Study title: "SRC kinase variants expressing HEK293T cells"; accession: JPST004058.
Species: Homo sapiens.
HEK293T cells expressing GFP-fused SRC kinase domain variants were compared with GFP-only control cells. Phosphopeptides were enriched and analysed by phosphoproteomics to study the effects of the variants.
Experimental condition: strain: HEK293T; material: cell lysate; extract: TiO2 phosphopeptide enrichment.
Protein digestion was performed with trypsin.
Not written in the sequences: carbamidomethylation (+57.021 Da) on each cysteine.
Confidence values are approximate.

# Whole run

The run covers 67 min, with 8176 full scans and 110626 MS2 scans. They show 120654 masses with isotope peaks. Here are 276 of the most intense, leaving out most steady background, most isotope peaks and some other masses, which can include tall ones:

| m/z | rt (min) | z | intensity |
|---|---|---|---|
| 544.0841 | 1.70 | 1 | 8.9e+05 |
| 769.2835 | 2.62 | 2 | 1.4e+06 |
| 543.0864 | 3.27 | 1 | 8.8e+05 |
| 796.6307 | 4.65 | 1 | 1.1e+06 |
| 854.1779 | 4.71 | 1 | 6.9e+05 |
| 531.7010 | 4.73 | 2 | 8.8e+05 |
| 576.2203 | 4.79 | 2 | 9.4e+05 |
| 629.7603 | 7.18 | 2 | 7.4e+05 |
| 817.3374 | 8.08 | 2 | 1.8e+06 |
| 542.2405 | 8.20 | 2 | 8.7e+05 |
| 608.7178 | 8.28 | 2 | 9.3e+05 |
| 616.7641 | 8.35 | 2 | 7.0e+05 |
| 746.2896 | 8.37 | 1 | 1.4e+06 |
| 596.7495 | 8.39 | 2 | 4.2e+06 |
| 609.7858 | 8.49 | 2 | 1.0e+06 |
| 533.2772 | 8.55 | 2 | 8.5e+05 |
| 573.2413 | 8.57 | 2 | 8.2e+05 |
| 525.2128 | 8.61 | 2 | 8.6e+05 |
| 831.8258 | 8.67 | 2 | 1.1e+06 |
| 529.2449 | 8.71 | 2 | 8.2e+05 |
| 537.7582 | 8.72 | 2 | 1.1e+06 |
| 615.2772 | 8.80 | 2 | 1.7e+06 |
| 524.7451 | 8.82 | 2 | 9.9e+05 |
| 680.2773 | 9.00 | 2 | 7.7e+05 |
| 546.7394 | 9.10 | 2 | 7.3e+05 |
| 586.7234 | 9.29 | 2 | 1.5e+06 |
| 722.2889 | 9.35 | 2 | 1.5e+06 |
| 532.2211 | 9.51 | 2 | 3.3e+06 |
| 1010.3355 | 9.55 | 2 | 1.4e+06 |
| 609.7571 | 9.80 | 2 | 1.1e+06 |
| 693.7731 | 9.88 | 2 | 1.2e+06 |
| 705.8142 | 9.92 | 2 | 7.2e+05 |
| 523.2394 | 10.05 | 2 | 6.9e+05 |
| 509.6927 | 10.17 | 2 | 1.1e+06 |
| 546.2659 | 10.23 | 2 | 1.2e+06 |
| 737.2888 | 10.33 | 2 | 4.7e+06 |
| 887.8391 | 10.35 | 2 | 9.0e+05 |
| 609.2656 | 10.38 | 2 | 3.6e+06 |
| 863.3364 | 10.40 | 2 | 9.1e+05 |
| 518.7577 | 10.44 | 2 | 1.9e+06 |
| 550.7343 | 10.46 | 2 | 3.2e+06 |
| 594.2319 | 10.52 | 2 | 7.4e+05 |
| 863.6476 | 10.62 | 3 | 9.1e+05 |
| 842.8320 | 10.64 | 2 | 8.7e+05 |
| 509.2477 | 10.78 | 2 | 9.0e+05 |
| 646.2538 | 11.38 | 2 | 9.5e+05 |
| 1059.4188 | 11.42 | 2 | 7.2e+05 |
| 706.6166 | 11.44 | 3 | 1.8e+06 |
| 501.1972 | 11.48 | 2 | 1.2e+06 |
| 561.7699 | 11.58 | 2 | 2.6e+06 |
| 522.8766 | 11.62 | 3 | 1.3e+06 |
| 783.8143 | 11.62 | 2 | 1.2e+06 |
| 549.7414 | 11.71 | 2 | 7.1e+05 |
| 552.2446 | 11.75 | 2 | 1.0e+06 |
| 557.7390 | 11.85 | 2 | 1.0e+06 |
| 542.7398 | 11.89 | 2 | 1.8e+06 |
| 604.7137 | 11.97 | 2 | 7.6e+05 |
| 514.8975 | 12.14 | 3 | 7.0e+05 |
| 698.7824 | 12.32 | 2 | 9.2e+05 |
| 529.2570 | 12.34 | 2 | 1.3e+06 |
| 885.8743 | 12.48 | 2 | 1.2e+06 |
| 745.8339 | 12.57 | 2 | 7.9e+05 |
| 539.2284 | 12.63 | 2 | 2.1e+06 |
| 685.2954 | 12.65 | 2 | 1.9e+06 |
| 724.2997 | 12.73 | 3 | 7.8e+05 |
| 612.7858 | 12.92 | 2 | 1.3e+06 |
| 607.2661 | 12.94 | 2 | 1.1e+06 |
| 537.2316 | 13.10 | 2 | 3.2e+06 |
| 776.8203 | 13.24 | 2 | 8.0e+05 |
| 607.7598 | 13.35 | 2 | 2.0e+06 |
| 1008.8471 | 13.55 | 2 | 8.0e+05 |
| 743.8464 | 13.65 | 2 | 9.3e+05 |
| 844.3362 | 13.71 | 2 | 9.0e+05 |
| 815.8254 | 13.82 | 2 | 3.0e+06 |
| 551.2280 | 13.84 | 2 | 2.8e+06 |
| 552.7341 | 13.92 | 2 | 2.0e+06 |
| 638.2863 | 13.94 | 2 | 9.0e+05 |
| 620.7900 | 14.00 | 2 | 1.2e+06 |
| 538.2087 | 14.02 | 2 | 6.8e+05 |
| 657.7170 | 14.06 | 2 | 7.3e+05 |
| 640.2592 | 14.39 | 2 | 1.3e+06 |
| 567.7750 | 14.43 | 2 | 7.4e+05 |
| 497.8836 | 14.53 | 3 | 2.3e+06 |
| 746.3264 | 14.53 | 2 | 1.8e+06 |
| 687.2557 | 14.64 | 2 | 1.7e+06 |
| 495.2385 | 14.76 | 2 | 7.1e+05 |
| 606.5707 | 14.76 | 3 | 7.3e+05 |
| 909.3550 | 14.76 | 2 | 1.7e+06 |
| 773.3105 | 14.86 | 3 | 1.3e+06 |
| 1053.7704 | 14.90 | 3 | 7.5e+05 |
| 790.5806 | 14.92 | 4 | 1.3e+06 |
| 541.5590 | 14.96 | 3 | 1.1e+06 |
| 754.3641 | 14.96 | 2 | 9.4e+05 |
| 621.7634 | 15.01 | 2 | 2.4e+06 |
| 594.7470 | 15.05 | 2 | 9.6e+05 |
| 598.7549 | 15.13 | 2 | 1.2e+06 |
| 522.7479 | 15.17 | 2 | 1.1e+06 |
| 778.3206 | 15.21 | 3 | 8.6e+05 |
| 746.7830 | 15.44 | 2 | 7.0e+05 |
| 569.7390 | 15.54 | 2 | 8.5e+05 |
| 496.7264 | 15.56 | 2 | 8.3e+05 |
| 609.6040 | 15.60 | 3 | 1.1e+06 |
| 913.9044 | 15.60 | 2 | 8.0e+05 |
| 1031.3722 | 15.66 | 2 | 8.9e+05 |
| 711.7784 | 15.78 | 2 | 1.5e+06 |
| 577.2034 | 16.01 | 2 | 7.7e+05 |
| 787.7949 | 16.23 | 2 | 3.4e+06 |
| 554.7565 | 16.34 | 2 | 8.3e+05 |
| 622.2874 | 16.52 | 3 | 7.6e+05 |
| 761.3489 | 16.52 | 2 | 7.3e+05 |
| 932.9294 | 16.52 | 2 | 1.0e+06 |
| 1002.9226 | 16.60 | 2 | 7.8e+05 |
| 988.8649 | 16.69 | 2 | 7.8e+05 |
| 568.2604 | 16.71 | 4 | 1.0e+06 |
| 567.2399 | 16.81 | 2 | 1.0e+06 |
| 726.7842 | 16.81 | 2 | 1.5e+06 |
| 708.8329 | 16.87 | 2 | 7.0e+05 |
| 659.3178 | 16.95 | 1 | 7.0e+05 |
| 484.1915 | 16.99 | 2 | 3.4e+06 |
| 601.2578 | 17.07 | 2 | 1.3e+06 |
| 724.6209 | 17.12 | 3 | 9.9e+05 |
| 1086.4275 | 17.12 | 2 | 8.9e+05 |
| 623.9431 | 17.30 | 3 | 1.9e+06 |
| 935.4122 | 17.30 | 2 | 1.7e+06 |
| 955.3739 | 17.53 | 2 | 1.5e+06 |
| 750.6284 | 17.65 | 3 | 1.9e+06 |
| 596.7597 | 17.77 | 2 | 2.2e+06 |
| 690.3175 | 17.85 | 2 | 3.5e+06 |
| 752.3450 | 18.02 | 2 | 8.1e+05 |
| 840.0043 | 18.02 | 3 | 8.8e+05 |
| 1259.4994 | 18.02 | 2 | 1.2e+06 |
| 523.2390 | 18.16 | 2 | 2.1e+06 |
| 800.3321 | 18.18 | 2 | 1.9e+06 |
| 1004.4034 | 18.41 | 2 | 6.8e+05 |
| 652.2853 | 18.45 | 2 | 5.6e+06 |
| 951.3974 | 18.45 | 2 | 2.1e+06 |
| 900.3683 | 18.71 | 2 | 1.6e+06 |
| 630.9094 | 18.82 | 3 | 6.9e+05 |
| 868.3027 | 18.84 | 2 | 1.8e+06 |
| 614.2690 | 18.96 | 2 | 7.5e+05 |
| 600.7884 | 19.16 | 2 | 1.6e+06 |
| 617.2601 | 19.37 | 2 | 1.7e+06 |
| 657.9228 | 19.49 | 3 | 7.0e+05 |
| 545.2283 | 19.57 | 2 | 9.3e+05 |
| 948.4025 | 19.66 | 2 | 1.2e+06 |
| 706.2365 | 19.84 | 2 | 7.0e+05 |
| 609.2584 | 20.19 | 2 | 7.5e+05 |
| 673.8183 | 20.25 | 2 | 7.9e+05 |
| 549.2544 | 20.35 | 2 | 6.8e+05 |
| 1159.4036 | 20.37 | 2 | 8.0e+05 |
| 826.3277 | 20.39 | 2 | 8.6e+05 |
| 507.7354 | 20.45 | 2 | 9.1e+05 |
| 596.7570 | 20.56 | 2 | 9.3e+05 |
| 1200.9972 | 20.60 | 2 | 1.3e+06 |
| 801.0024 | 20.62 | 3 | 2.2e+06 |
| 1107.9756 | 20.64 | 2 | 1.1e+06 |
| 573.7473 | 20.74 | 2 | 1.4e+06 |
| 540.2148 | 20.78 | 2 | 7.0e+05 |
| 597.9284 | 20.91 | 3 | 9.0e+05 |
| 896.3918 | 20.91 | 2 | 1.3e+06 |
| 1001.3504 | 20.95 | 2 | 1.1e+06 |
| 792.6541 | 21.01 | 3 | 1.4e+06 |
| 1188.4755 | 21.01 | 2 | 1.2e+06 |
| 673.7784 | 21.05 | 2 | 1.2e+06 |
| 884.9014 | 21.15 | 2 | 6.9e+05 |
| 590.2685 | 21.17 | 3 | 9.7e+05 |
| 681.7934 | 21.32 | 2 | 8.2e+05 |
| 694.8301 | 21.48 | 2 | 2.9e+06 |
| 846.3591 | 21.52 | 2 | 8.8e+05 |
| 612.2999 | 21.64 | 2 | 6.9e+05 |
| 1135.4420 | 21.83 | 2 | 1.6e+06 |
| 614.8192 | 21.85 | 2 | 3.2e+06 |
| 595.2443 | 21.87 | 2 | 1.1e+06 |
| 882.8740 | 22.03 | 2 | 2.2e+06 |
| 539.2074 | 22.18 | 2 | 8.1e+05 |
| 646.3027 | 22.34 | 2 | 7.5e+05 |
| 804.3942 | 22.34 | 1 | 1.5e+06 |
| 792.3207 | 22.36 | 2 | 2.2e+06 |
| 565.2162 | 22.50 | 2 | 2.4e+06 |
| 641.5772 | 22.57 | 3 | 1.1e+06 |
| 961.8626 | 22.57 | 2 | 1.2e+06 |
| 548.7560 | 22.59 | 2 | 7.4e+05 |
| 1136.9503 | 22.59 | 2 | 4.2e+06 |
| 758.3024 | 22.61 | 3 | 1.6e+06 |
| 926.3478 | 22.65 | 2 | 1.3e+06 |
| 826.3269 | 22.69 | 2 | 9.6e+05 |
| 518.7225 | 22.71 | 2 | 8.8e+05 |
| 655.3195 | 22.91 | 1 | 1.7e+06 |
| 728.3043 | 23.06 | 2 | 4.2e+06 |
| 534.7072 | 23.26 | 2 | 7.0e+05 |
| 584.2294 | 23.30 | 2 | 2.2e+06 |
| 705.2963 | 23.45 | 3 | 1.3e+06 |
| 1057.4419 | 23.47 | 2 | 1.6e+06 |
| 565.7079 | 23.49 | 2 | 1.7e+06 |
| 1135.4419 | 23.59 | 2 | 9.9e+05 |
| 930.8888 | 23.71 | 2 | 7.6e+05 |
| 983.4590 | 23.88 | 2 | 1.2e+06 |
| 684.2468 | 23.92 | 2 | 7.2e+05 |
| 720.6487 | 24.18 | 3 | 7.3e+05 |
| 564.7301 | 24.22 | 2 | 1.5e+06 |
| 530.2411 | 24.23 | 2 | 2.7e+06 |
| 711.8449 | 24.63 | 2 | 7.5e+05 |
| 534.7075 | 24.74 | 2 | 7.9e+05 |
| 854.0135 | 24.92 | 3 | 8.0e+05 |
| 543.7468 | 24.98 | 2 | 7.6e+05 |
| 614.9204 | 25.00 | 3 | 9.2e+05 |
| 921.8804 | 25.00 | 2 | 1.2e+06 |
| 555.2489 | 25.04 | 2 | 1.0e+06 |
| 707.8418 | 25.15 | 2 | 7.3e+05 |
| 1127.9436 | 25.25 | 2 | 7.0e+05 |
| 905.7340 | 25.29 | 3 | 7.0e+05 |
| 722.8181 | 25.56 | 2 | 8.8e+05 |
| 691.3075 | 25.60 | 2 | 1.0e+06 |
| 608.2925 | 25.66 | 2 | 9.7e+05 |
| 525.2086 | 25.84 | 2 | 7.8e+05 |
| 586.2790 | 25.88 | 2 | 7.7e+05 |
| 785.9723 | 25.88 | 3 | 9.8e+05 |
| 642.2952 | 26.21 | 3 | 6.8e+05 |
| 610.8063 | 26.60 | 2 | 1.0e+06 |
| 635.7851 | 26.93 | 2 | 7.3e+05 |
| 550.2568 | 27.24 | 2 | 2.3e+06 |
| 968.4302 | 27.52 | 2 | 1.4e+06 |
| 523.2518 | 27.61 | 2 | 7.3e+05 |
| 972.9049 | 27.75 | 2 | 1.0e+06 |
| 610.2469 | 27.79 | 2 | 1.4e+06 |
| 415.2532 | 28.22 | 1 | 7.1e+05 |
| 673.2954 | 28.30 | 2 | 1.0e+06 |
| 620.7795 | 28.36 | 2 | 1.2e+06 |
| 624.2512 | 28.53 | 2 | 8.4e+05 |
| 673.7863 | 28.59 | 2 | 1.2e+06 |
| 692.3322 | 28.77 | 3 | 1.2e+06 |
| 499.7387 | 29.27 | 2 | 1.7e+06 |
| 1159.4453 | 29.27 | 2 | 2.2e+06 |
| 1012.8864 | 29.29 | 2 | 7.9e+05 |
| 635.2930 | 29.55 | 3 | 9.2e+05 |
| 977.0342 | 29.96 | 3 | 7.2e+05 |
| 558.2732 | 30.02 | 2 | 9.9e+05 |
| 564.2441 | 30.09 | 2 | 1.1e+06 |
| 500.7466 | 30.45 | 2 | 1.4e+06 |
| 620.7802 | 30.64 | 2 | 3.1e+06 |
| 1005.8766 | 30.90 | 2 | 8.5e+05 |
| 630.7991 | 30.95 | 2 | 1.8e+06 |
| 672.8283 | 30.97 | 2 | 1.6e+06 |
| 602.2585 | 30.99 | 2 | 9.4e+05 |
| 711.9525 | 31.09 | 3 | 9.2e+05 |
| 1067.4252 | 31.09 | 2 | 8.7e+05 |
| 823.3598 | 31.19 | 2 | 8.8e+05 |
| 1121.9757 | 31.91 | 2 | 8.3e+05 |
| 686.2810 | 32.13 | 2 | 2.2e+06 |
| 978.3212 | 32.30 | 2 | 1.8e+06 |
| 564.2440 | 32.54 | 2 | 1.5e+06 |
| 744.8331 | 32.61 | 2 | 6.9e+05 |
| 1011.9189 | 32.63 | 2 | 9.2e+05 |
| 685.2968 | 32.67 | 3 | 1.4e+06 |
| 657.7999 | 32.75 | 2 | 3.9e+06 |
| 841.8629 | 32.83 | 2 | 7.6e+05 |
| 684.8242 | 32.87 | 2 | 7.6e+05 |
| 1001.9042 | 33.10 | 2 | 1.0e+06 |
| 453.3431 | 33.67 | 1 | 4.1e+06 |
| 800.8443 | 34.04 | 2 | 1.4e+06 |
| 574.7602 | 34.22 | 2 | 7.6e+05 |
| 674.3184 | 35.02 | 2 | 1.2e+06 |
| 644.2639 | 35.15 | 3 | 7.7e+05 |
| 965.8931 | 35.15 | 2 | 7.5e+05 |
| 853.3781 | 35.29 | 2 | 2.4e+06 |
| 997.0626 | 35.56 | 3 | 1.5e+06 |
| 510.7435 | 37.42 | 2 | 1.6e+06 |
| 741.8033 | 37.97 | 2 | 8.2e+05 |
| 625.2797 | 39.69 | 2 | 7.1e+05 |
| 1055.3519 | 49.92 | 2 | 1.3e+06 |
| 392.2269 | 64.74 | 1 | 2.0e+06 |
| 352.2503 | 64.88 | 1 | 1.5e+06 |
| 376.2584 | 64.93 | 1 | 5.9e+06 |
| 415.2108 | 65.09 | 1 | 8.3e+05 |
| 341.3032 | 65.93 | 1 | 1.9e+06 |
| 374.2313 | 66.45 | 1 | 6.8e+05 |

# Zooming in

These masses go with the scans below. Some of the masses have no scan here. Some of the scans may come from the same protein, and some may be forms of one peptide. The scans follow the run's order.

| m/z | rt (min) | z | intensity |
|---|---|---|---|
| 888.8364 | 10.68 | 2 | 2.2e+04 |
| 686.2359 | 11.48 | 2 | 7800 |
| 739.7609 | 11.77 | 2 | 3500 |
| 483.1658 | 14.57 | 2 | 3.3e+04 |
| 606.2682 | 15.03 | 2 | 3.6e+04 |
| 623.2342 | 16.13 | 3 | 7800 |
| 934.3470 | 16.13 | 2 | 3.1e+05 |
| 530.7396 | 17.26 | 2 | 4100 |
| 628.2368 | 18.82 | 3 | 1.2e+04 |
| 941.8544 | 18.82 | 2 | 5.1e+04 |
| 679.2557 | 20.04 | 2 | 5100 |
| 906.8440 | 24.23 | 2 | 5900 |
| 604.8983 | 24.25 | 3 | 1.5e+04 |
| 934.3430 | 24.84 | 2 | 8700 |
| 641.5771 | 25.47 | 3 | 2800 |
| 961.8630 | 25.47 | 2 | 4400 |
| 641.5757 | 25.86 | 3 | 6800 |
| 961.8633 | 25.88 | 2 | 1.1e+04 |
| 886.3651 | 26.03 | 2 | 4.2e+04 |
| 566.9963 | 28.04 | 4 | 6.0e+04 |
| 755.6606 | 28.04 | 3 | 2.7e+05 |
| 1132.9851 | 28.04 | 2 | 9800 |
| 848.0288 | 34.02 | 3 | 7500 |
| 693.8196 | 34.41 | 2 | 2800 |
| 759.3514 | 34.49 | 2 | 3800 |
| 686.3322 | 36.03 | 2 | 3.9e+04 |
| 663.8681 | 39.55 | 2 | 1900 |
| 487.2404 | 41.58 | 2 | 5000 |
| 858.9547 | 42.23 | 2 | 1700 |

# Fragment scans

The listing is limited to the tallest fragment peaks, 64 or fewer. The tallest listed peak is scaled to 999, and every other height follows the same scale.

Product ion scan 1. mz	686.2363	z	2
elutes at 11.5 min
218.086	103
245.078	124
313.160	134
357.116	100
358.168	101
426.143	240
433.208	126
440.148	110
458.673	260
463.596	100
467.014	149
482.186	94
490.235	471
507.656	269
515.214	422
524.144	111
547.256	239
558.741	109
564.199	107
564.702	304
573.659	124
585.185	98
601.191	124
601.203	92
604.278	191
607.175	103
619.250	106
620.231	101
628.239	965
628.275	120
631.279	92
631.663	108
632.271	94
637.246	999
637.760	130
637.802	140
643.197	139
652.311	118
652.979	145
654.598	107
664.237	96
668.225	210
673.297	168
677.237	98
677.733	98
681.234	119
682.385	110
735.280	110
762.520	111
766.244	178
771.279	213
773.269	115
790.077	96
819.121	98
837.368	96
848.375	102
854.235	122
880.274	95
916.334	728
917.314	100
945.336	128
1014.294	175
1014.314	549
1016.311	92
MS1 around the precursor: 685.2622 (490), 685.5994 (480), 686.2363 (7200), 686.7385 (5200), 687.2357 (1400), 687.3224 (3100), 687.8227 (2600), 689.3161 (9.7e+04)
Explained peaks: 433.208 (y5), 490.235 (y6), 547.256 (y7), 604.278 (y8), 771.279 (y9), 1014.314 (y10), 507.656 (y10++), 564.199 (y11++), 245.078 (b2), 358.168 (b3), 601.191 (b4), 673.297 (y9-H3PO4), 916.334 (y10-H3PO4), 458.673 (y10-H3PO4++), 515.214 (y11-H3PO4++), 637.246 (precursor-H3PO4++), 677.237 (precursor-H2O++), 677.733 (precursor-NH3++)
Assignment: EDIY(ph)S(ph)GGGGGGSR (99%)

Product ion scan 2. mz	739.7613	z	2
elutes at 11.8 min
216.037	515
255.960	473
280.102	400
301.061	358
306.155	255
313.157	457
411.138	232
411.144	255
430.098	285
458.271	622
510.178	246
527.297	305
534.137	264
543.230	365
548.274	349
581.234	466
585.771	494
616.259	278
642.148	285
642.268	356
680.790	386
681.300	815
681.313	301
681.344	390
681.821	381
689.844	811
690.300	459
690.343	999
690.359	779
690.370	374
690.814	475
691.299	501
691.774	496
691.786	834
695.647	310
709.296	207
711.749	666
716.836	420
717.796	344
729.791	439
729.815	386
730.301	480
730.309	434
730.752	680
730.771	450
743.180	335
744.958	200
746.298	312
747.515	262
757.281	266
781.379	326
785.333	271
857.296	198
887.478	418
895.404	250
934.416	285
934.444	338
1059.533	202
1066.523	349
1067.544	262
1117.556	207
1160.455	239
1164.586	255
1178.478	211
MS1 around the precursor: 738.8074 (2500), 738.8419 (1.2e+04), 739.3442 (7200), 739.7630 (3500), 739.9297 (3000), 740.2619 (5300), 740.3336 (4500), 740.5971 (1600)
Explained peaks: 1178.478 (y9), 301.061 (b2), 430.098 (b3), 1160.455 (y9-H2O), 642.148 (b5-H2O), 730.752 (precursor-H2O++)
Assignment: GY(ph)EDDDY(ph)VSKK (55%) or GY(ph)EDDDYVS(ph)KK (5%)

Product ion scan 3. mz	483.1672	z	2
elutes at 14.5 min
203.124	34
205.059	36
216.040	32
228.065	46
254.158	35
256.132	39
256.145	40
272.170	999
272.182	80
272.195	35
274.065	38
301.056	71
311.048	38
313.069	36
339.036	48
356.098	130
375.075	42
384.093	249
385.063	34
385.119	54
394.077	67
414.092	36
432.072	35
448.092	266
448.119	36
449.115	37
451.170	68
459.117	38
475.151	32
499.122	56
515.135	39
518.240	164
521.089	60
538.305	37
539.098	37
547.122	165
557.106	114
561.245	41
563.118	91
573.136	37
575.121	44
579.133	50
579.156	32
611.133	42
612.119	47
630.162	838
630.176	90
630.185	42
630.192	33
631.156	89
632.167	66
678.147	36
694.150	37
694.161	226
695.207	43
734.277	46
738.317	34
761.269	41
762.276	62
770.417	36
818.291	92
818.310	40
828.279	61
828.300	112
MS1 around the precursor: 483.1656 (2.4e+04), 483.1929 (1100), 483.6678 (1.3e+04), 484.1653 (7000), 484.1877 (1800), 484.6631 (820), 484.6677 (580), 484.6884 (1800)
Explained peaks: 272.170 (y2), 518.240 (y4), 761.269 (y5), 818.291 (y6), 448.092 (b3), 579.133 (b4), 694.161 (b5), 384.093 (b3-CH4SO), 515.135 (b4-CH4SO), 630.162 (b5-CH4SO), 451.170 (precursor-CH4SO++), 547.122 (internal-GY(ph)MD)
Assignment: M(ox)GY(ph)MDPR (99%)

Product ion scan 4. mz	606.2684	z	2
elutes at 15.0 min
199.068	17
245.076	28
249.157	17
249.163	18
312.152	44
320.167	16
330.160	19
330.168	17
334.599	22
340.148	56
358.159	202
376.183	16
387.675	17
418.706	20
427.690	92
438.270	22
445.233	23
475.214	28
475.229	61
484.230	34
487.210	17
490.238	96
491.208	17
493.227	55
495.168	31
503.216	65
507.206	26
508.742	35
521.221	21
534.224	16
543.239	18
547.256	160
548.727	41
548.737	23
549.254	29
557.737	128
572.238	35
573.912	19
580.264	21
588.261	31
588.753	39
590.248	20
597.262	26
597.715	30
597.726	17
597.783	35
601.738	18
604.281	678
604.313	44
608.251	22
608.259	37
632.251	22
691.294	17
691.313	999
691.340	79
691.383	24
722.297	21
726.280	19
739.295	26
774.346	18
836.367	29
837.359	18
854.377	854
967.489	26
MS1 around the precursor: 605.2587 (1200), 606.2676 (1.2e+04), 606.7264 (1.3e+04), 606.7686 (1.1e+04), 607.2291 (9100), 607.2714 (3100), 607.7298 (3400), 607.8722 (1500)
Relative to scan 1, this peptide measures about 159.94 Da lighter. The peaks in common include that scan's b2, b3, y6, y7 and y8. Moved by the same mass, divided by the ion's charge: that scan's y10 to 854.377, y10++ to 427.690, y11++ to 484.230.
Explained peaks: 490.238 (y6), 547.256 (y7), 604.281 (y8), 691.313 (y9), 854.377 (y10), 427.690 (y10++), 484.230 (y11++), 245.076 (b2), 358.159 (b3), 521.221 (b4), 608.259 (b5), 722.297 (b7), 836.367 (y10-H2O), 837.359 (y10-NH3), 475.229 (y11-H2O++), 340.148 (b3-H2O), 503.216 (b4-H2O), 590.248 (b5-H2O), 330.168 (a3), 493.227 (a4), 597.262 (precursor-H2O++)
Assignment: EDIYSGGGGGGSR (99%)

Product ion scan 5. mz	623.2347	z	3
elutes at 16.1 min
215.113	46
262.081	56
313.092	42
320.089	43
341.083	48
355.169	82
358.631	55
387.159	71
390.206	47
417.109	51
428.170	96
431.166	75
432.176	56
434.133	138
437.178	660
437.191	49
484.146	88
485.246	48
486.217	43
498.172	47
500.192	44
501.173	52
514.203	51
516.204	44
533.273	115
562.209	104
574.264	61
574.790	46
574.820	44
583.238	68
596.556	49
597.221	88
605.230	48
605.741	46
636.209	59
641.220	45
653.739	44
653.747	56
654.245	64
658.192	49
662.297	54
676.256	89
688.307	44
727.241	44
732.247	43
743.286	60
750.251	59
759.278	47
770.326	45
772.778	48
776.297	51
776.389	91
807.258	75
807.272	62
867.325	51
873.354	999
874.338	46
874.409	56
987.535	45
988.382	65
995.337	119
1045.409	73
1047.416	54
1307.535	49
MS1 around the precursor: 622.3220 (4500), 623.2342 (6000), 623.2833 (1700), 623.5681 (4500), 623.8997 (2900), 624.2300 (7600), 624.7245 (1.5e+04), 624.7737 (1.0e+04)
Explained peaks: 533.273 (y6), 776.297 (y7), 873.354 (y8), 437.178 (y8++), 988.382 (y9), 1045.409 (y10), 653.739 (y12++), 431.166 (b6), 562.209 (b7), 676.256 (b8), 995.337 (b11), 759.278 (y7-NH3), 428.170 (y8-H2O++), 514.203 (y10-H2O++), 320.089 (internal-M(ox)GD), 434.133 (internal-NM(ox)GD), 654.245 (y12++ iso1)
Assignment: MGGGGAMNM(ox)GDPY(ph)GSGGQK (90%)

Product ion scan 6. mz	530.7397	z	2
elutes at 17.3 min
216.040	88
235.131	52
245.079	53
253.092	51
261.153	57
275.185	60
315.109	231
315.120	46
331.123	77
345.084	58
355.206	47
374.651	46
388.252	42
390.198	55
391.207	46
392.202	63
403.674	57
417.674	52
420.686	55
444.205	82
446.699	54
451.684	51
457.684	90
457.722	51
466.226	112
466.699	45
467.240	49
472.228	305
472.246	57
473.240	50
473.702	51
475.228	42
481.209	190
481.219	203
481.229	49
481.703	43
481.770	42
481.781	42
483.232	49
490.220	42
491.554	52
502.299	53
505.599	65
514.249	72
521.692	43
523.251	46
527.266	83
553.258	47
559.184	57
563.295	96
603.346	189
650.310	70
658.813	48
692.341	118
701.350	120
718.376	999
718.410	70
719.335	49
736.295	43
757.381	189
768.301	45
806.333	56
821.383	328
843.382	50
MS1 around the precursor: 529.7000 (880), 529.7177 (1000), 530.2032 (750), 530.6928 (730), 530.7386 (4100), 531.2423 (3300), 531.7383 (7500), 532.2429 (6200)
Explained peaks: 388.252 (y3), 502.299 (y4), 603.346 (y5), 718.376 (y6), 559.184 (b4), 701.350 (y6-NH3), 768.301 (b6-H2O), 216.040 (a1), 315.109 (a2), 331.123 (internal-DTN)
Assignment: Y(ph)VDTNLQK (98%)

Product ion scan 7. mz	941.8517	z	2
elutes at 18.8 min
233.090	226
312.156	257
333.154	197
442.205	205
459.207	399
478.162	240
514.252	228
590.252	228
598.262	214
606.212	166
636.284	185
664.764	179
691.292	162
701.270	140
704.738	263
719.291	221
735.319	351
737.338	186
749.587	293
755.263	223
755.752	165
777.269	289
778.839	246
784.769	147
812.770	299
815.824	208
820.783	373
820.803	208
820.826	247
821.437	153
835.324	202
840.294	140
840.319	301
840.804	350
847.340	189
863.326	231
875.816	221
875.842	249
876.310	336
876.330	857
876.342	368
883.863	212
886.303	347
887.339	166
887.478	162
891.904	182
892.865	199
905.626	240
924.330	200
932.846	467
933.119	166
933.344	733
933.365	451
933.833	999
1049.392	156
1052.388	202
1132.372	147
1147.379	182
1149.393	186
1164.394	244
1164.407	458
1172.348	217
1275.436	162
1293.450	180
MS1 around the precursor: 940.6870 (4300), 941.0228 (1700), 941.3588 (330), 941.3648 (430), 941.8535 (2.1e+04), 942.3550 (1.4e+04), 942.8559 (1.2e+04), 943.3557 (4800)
Explained peaks: 598.262 (y5), 735.319 (y6), 1049.392 (y8), 1164.407 (y9), 1293.450 (y10), 777.269 (y12++), 820.783 (y13++), 459.207 (b4), 590.252 (b5), 719.291 (b6), 840.294 (b13++), 875.816 (b14++), 1147.379 (y9-NH3), 1275.436 (y10-H2O), 876.310 (y14-H2O++), 312.156 (b3-H2O), 701.270 (b6-H2O), 887.339 (b8-H2O), 691.292 (a6), 892.865 (precursor-H3PO4++), 932.846 (precursor-H2O++), 933.344 (precursor-NH3++)
Assignment: LESEMEDAY(ph)HEHQAN (99%)

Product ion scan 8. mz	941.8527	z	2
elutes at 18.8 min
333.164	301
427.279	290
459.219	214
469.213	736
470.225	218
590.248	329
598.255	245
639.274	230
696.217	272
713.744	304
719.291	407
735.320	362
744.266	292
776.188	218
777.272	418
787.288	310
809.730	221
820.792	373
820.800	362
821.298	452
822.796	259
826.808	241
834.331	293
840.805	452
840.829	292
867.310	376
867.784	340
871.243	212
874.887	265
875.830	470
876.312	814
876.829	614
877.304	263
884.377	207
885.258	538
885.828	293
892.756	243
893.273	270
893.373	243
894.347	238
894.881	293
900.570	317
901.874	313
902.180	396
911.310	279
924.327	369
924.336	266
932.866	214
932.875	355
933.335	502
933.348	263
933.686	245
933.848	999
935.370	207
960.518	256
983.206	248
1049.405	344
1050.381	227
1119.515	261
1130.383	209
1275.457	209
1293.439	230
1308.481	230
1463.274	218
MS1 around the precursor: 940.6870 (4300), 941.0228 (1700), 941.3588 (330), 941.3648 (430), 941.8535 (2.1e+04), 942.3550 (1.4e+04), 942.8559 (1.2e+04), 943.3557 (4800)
Same precursor as scan 7 and at about the same time. Recurring here: scan 7's b5, b6, b14++, y5, y6, y10, y12++ and y13++.
Explained peaks: 469.213 (y4), 598.255 (y5), 735.320 (y6), 1293.439 (y10), 777.272 (y12++), 820.792 (y13++), 590.248 (b5), 719.291 (b6), 834.331 (b7), 875.830 (b14++), 1275.457 (y10-H2O), 876.312 (y14-H2O++), 1130.383 (b9-H2O), 867.310 (b14-NH3++), 933.335 (precursor-NH3++), 821.298 (y13++ iso1)
Assignment: LESEMEDAY(ph)HEHQAN (99%)

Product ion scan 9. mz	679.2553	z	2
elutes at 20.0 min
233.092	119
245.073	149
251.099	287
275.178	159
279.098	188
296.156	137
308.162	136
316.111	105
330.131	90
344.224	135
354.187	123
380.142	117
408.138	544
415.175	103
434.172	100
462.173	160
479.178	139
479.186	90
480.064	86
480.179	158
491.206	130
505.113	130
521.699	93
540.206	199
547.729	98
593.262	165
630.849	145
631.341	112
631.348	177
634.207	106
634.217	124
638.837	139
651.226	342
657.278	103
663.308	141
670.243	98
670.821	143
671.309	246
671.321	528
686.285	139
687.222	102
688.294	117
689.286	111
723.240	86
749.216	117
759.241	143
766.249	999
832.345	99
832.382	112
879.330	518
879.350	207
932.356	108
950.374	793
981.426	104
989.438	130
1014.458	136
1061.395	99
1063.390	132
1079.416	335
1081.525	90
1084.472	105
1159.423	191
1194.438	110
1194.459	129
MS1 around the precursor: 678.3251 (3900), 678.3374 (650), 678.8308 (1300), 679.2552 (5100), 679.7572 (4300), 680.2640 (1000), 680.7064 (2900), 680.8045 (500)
Explained peaks: 651.226 (y4), 766.249 (y5), 879.330 (y6), 950.374 (y7), 1079.416 (y8), 540.206 (y8++), 1194.438 (y9), 279.098 (b2), 408.138 (b3), 479.178 (b4), 634.207 (y4-NH3), 749.216 (y5-NH3), 932.356 (y7-H2O), 1061.395 (y8-H2O), 689.286 (b6-H2O), 251.099 (a2), 380.142 (a3), 670.243 (precursor-H2O++), 505.113 (internal-CY(ph)T)
Assignment: YDEAIDCY(ph)TK (99%)

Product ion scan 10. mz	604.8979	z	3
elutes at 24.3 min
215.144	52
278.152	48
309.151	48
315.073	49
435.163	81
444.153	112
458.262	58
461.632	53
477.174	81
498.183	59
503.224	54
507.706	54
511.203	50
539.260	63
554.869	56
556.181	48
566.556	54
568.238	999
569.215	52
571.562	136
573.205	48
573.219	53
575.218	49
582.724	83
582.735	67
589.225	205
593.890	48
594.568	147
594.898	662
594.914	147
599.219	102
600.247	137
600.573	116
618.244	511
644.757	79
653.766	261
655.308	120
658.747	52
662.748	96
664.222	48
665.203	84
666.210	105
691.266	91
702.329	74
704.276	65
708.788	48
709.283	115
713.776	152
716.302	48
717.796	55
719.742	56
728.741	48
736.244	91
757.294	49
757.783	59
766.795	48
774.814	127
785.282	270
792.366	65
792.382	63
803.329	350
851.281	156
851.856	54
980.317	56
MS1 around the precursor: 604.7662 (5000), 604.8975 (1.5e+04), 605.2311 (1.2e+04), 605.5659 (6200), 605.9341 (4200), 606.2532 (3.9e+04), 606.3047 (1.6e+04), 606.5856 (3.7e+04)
Explained peaks: 665.203 (y4), 736.244 (y5), 851.281 (y6), 980.317 (y7), 556.181 (y8++), 664.222 (y10++), 728.741 (y11++), 785.282 (y12++), 566.556 (y13+++), 702.329 (b6), 719.742 (y11-H2O++), 599.219 (precursor-NH3+++)
Assignment: DKLESEMEDAY(ph)HEH (90%)

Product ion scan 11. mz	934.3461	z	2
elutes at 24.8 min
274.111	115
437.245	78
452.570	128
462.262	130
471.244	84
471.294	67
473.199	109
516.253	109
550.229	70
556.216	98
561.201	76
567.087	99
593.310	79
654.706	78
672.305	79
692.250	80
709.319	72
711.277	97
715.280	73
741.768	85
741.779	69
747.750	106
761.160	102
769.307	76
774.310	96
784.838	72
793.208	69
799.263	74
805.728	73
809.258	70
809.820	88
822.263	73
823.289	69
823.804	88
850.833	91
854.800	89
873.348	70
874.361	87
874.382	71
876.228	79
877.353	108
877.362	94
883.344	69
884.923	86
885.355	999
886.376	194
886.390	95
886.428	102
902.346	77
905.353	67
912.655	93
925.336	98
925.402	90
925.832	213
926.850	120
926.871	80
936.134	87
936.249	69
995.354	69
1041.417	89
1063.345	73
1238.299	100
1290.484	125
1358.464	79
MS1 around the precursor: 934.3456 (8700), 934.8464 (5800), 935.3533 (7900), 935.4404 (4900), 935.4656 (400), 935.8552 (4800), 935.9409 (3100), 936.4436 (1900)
Explained peaks: 873.348 (y8), 1290.484 (y12), 692.250 (b8), 823.289 (b9), 995.354 (b11), 885.355 (precursor-H3PO4++), 902.346 (precursor-CH4SO++), 925.336 (precursor-H2O++), 925.832 (precursor-NH3++)
Assignment: MGGGGAM(ox)NMGDPY(ph)GSGGQK (30%) or MGGGGAM(ox)NMGDPYGS(ph)GGQK (20%) or M(ox)GGGGAMNMGDPYGS(ph)GGQK (5%)

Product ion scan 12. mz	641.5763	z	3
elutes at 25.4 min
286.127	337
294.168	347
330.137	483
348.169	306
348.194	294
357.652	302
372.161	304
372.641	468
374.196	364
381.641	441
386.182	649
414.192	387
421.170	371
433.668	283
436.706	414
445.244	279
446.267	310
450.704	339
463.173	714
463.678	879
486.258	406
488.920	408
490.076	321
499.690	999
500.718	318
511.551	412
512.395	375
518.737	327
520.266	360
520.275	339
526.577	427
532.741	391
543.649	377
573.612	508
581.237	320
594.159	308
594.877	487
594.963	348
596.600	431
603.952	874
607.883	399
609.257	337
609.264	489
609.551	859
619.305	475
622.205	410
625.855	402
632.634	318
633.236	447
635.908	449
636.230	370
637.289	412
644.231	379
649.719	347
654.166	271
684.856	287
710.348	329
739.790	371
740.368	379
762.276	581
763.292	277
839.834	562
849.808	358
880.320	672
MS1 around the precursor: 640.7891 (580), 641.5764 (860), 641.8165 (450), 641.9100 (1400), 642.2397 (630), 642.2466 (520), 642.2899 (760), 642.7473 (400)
Explained peaks: 633.236 (y4), 762.276 (y5), 381.641 (y5++), 463.173 (y6++), 499.690 (b8++), 372.641 (y5-H2O++), 739.790 (y11-H3PO4++), 386.182 (b7-H3PO4++), 450.704 (b8-H3PO4++)
Assignment: FAQHGT(ph)FEYEY(ph)SQR (85%) or FAQHGTFEY(ph)EY(ph)SQR (5%)

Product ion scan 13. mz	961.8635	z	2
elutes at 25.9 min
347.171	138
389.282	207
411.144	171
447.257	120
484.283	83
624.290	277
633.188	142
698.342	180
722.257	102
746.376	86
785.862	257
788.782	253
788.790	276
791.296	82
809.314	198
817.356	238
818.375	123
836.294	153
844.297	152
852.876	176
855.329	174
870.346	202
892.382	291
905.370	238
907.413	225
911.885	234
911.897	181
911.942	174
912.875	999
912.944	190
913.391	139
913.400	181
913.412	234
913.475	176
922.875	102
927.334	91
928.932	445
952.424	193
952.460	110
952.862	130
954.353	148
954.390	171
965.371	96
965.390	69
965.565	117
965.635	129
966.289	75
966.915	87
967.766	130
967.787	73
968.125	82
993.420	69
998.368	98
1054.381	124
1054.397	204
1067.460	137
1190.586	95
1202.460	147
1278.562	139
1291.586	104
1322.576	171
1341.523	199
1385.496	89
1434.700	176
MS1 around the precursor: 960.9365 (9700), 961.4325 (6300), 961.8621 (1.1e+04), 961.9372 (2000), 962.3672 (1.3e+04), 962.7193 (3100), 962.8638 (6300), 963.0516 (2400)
Explained peaks: 1054.381 (y7), 788.782 (y11++), 347.171 (b3), 722.257 (b6), 998.368 (b8), 1341.523 (y10-H3PO4), 844.297 (y12-NH3++), 624.290 (b6-H3PO4), 912.875 (precursor-H3PO4++), 952.862 (precursor-H2O++)
Assignment: FAQHGT(ph)FEY(ph)EYSQR (55%) or FAQHGT(ph)FEYEY(ph)SQR (30%) or FAQHGT(ph)FEYEYS(ph)QR (5%)

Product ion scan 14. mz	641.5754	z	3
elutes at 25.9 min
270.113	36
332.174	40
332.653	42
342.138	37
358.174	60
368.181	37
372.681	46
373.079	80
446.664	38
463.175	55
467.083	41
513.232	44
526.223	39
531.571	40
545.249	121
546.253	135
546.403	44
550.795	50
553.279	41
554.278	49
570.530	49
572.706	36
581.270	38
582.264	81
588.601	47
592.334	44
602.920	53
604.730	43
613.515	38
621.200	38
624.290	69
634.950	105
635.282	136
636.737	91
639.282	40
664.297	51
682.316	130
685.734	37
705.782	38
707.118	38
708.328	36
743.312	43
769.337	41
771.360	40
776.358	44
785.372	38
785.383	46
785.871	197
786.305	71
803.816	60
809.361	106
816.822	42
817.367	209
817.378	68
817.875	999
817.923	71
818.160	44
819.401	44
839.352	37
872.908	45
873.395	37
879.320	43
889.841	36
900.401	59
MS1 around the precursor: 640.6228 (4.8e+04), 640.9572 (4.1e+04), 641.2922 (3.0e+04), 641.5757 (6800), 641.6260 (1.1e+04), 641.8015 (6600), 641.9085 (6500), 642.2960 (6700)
Explained peaks: 553.279 (y4), 682.316 (y5), 463.175 (y6++), 621.200 (b9++), 685.734 (b10++), 664.297 (y5-H2O), 332.653 (y5-H2O++), 803.816 (y12-H3PO4++), 839.352 (y13-H3PO4++), 879.320 (y13-H2O++), 624.290 (b6-H3PO4), 771.360 (b7-H3PO4), 900.401 (b8-H3PO4), 636.737 (b10-H3PO4++)
Assignment: FAQHGT(ph)FEY(ph)EYSQR (99%)

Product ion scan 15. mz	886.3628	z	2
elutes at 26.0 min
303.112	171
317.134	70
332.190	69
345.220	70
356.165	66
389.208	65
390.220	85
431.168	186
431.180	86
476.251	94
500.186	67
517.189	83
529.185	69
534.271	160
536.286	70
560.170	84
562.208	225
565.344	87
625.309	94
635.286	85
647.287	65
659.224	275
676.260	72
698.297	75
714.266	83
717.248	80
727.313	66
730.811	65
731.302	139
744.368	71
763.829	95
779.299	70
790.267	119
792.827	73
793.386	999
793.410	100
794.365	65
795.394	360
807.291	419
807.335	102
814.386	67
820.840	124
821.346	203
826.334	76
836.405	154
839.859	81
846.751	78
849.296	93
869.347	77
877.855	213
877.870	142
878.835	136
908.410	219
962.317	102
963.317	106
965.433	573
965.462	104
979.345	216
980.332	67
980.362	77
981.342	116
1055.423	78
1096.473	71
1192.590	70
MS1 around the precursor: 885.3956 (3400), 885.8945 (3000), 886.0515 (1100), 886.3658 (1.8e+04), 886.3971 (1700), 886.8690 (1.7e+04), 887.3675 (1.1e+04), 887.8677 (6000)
Against scan 5, the neutral mass is about 95.97 Da lighter. Shared peaks include that scan's b6, b7 and b8.
Explained peaks: 332.190 (y3), 389.208 (y4), 476.251 (y5), 793.386 (y8), 908.410 (y9), 965.433 (y10), 1096.473 (y11), 763.829 (y16++), 820.840 (y18++), 303.112 (b4), 431.168 (b6), 562.208 (b7), 676.260 (b8), 807.291 (b9), 979.345 (b11), 698.297 (y14-NH3++), 659.224 (b8-NH3), 790.267 (b9-NH3), 962.317 (b11-NH3), 779.299 (a9), 877.855 (precursor-NH3++), 821.346 (y18++ iso1), 963.317 (b11-NH3 iso1)
Assignment: MGGGGAMNMGDPYGSGGQK (99%)

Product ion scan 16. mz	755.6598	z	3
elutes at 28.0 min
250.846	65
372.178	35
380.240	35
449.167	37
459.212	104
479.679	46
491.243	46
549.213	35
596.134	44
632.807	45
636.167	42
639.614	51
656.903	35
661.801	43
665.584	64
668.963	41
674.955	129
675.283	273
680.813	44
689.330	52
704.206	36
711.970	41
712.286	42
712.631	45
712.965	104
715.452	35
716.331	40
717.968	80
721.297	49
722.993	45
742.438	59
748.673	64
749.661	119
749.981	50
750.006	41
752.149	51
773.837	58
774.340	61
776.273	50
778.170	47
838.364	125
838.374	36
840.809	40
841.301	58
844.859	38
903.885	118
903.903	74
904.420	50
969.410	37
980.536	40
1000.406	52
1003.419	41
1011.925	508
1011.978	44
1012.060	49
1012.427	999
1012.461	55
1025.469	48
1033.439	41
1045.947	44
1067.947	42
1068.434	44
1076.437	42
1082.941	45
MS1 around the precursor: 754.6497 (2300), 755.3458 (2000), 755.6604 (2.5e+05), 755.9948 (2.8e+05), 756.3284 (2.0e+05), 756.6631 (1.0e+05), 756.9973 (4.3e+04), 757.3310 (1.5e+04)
Relative to scan 7, the neutral mass is about 382.27 Da heavier. Shared peaks include that scan's b4. Moved by the same mass, divided by the ion's charge: that scan's y5 to 980.536 (y8 here), y13++ to 1011.925 (y16++ here).
Explained peaks: 980.536 (y8), 680.813 (y10++), 716.331 (y11++), 773.837 (y12++), 838.364 (y13++), 903.885 (y14++), 1011.925 (y16++), 674.955 (y16+++), 1076.437 (y17++), 717.968 (y17+++), 459.212 (b4), 776.273 (b12++), 1045.947 (b17++), 1003.419 (y16-NH3++), 1067.947 (y17-NH3++), 722.993 (precursor-H3PO4+++), 749.661 (precursor-H2O+++), 749.981 (precursor-NH3+++), 675.283 (y16+++ iso1), 774.340 (y12++ iso1), 1012.427 (y16++ iso1)
Assignment: LESEMEDAY(ph)HEHQANLLR (99%)

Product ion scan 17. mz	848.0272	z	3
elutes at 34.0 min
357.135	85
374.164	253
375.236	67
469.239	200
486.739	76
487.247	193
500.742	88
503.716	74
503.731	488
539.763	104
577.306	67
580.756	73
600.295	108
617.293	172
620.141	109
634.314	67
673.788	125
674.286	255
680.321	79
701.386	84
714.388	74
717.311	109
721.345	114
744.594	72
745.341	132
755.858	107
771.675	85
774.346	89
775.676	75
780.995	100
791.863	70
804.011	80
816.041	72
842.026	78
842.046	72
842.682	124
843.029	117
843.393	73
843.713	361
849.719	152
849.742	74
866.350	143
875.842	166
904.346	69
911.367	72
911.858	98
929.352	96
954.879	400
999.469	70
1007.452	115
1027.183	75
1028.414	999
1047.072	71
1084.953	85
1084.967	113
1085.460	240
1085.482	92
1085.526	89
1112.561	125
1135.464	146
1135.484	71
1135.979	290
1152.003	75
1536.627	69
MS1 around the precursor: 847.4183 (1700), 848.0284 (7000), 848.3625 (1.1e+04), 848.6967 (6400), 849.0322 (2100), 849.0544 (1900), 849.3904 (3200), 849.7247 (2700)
Explained peaks: 503.731 (y7++), 875.842 (y13++), 911.367 (y14++), 954.879 (y15++), 1028.414 (y16++), 1084.953 (y17++), 1135.484 (y18++), 780.995 (y19+++), 374.164 (b4), 487.247 (b5), 634.314 (b6), 721.345 (b7), 1536.627 (b14), 357.135 (b4-NH3), 469.239 (b5-H2O), 617.293 (b6-NH3), 842.026 (precursor-H2O+++)
Assignment: NSATLFSASDY(ph)EVAPPEY(ph)HRK (90%)

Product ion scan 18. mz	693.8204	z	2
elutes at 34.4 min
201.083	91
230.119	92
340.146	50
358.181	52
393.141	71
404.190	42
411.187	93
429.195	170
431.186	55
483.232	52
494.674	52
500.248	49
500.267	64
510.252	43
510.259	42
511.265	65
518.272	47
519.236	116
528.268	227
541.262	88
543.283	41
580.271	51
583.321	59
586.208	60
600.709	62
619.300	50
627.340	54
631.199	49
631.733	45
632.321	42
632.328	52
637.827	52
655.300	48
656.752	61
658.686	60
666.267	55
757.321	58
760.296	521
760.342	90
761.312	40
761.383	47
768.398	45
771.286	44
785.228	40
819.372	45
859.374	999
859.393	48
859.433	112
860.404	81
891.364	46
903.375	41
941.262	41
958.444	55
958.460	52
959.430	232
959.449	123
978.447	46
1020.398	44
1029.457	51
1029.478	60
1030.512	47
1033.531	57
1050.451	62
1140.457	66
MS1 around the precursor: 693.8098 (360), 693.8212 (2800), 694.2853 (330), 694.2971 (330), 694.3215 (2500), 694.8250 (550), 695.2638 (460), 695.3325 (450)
Explained peaks: 404.190 (y4), 760.296 (y6), 859.374 (y7), 958.444 (y8), 1029.478 (y9), 429.195 (b4), 528.268 (b5), 627.340 (b6), 500.248 (y5-NH3), 411.187 (b4-H2O), 510.259 (b5-H2O)
Assignment: EVEAVVY(ph)LGDGR (90%)

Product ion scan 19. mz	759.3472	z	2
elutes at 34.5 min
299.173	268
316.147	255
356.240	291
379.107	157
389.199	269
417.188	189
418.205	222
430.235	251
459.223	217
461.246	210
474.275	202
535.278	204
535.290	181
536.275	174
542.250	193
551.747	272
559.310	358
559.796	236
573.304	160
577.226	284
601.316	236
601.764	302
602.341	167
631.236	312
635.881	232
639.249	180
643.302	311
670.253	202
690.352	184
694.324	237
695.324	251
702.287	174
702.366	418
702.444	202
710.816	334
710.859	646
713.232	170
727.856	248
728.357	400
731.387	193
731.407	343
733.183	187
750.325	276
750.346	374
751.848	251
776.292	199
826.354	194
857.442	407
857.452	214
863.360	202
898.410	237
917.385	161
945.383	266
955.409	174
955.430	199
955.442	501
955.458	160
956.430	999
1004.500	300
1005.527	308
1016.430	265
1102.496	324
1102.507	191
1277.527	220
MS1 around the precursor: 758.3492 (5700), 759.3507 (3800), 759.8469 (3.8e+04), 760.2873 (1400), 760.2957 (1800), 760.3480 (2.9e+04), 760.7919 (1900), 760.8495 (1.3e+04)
Explained peaks: 601.316 (y5), 702.366 (y6), 945.383 (y7), 1016.430 (y8), 573.304 (b6), 917.385 (b8), 750.346 (precursor-H2O++)
Assignment: IGAM(ox)LAY(ph)TPLDEK (90%)

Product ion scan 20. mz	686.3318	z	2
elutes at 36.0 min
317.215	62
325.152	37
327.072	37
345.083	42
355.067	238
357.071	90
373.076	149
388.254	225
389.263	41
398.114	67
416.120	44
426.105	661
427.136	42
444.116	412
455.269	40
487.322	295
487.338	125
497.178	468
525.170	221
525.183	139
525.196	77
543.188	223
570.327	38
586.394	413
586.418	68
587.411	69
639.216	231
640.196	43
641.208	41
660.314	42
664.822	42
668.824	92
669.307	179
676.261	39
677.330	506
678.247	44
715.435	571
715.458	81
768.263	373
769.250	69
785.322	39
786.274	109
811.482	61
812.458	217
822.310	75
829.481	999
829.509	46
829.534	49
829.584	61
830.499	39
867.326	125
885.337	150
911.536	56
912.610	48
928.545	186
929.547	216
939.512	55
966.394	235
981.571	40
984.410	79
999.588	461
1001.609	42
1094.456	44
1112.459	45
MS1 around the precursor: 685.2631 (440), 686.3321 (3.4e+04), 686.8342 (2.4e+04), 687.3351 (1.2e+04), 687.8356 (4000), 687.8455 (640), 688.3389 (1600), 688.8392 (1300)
Explained peaks: 317.215 (y3), 388.254 (y4), 487.322 (y5), 586.394 (y6), 715.435 (y7), 829.481 (y8), 928.545 (y9), 999.588 (y10), 373.076 (b2), 444.116 (b3), 543.188 (b4), 786.274 (b6), 885.337 (b7), 984.410 (b8), 1112.459 (b10), 811.482 (y8-H2O), 812.458 (y8-NH3), 911.536 (y9-NH3), 981.571 (y10-H2O), 355.067 (b2-H2O), 426.105 (b3-H2O), 525.170 (b4-H2O), 639.216 (b5-H2O), 640.196 (b5-NH3), 768.263 (b6-H2O), 769.250 (b6-NH3), 867.326 (b7-H2O), 966.394 (b8-H2O), 1094.456 (b10-H2O), 345.083 (a2), 416.120 (a3), 677.330 (precursor-H2O++), 929.547 (y9 iso1)
Assignment: EY(ph)AVNEVVAGIK (99%)

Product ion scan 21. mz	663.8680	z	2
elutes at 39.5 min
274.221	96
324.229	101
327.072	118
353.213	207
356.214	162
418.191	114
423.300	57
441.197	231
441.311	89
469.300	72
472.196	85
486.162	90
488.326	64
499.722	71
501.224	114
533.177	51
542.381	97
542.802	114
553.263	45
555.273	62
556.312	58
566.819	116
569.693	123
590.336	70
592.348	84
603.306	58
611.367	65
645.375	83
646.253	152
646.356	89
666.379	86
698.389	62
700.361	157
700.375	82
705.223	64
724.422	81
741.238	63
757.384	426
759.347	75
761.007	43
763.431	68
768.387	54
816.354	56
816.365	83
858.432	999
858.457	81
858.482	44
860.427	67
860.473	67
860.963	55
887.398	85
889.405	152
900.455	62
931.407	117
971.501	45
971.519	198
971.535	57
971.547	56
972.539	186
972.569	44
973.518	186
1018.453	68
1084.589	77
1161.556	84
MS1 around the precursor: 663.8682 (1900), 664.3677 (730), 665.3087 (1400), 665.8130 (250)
Explained peaks: 603.306 (y5), 700.361 (y6), 757.384 (y7), 858.432 (y8), 971.519 (y9), 1084.589 (y10), 542.802 (y10++), 356.214 (b3), 469.300 (b4), 724.422 (b7), 590.336 (y11-H2O++), 763.431 (b8-H2O)
Assignment: ELLLTGPGLEER (99%)

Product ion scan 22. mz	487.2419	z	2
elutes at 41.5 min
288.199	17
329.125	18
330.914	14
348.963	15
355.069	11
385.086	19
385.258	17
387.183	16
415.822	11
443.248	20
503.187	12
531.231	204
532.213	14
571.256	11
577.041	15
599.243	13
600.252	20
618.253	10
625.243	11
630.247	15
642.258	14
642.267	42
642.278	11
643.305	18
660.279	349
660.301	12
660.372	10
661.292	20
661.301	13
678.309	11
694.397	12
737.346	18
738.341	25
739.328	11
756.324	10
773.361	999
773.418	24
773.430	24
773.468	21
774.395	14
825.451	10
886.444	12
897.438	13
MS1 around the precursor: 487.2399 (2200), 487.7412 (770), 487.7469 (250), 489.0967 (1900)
Explained peaks: 288.199 (y2), 531.231 (y3), 660.279 (y4), 773.361 (y5), 387.183 (y5++), 886.444 (y6), 443.248 (b4), 642.267 (y4-H2O), 756.324 (y5-NH3), 599.243 (internal-ILEY(ph))
Assignment: SILEY(ph)LR (99%)

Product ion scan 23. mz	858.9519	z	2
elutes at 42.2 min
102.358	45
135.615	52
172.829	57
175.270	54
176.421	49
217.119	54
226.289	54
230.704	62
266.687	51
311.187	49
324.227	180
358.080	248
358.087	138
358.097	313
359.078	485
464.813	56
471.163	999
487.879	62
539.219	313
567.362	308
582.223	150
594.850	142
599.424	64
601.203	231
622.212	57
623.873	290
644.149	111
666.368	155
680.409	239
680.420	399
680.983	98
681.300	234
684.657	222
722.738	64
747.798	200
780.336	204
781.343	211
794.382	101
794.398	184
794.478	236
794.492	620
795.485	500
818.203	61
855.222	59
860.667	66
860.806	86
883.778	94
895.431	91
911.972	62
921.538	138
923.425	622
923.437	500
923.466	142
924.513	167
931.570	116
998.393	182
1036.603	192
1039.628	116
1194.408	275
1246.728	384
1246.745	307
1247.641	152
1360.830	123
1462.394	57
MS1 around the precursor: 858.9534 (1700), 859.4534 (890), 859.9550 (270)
Explained peaks: 794.478 (y7), 1036.603 (y9), 1246.745 (y11), 623.873 (y11++), 680.420 (y12++), 358.080 (b2), 471.163 (b3), 681.300 (b5), 794.382 (b6), 923.425 (b7), 1247.641 (b10), 895.431 (a7), 324.227 (internal-LPL)
Assignment: NY(ph)LPLLEPVKPEPK (35%)

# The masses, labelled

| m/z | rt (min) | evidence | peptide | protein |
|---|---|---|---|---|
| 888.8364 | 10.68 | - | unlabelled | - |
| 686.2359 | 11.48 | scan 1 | EDIY(ph)S(ph)GGGGGGSR | HNRNPA0 |
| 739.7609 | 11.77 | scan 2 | GY(ph)EDDDY(ph)VSKK (uncertain) | CCNH, if the peptide is right |
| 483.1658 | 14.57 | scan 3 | M(ox)GY(ph)MDPR | SFPQ |
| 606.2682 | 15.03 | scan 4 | EDIYSGGGGGGSR | HNRNPA0 |
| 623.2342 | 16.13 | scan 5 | MGGGGAMNM(ox)GDPY(ph)GSGGQK | SFPQ |
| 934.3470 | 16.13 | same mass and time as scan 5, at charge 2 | MGGGGAMNM(ox)GDPY(ph)GSGGQK | SFPQ |
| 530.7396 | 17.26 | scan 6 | Y(ph)VDTNLQK | MORF4L1 |
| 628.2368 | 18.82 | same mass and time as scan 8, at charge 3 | LESEMEDAY(ph)HEHQAN | SFPQ |
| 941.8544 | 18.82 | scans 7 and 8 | LESEMEDAY(ph)HEHQAN | SFPQ |
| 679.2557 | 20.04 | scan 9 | YDEAIDCY(ph)TK | RPAP3 |
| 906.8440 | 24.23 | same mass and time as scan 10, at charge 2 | DKLESEMEDAY(ph)HEH | SFPQ |
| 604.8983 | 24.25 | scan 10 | DKLESEMEDAY(ph)HEH | SFPQ |
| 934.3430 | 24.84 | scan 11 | MGGGGAM(ox)NMGDPY(ph)GSGGQK (only a guess) | SFPQ, if the peptide is right |
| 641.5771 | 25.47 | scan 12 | FAQHGT(ph)FEYEY(ph)SQR (site uncertain) | SFPQ |
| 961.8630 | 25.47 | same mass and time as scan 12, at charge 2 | FAQHGT(ph)FEYEY(ph)SQR (site uncertain) | SFPQ |
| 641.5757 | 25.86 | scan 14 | FAQHGT(ph)FEY(ph)EYSQR | SFPQ |
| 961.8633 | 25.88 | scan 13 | FAQHGT(ph)FEY(ph)EYSQR (site uncertain) | SFPQ |
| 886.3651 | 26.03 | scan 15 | MGGGGAMNMGDPYGSGGQK | SFPQ |
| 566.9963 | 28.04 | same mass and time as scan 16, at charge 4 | LESEMEDAY(ph)HEHQANLLR | SFPQ |
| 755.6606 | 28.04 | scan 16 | LESEMEDAY(ph)HEHQANLLR | SFPQ |
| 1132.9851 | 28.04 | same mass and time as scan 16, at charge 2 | LESEMEDAY(ph)HEHQANLLR | SFPQ |
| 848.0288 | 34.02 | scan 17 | NSATLFSASDY(ph)EVAPPEY(ph)HRK | MORF4L1 |
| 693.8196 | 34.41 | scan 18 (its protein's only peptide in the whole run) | EVEAVVY(ph)LGDGR | DPH1 (rests on one peptide) |
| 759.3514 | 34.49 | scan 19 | IGAM(ox)LAY(ph)TPLDEK | MORF4L1 (or a close relative) |
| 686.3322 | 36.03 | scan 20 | EY(ph)AVNEVVAGIK | MORF4L1 (or a close relative) |
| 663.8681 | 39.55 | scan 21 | ELLLTGPGLEER | LRRC47 |
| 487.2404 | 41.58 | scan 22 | SILEY(ph)LR | LRRC47 |
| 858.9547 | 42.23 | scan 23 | NY(ph)LPLLEPVKPEPK (only a guess) | RBM27, if the peptide is right |

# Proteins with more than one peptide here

- Scans 3, 5, 7, 8, 10, 12, 13, 14, 15 and 16: 6 peptides of Splicing factor, proline- and glutamine-rich (SFPQ, P23246). These scans cover residues 480-493, 517-536, 600-606 and 612-630 of its 707 residues. Scan 11 may belong here too.
- Scans 6, 17, 19 and 20: 4 peptides of Mortality factor 4-like protein 1 (MORF4L1, Q9UBU8). These scans cover residues 104-111, 250-261, 309-321 and 340-360 of its 362 residues. 2 of the peptides could also come from a close relative.
- Scans 21 and 22: 2 peptides of Leucine-rich repeat-containing protein 47 (LRRC47, Q8N1G4). These scans cover residues 23-34 and 253-259 of its 583 residues.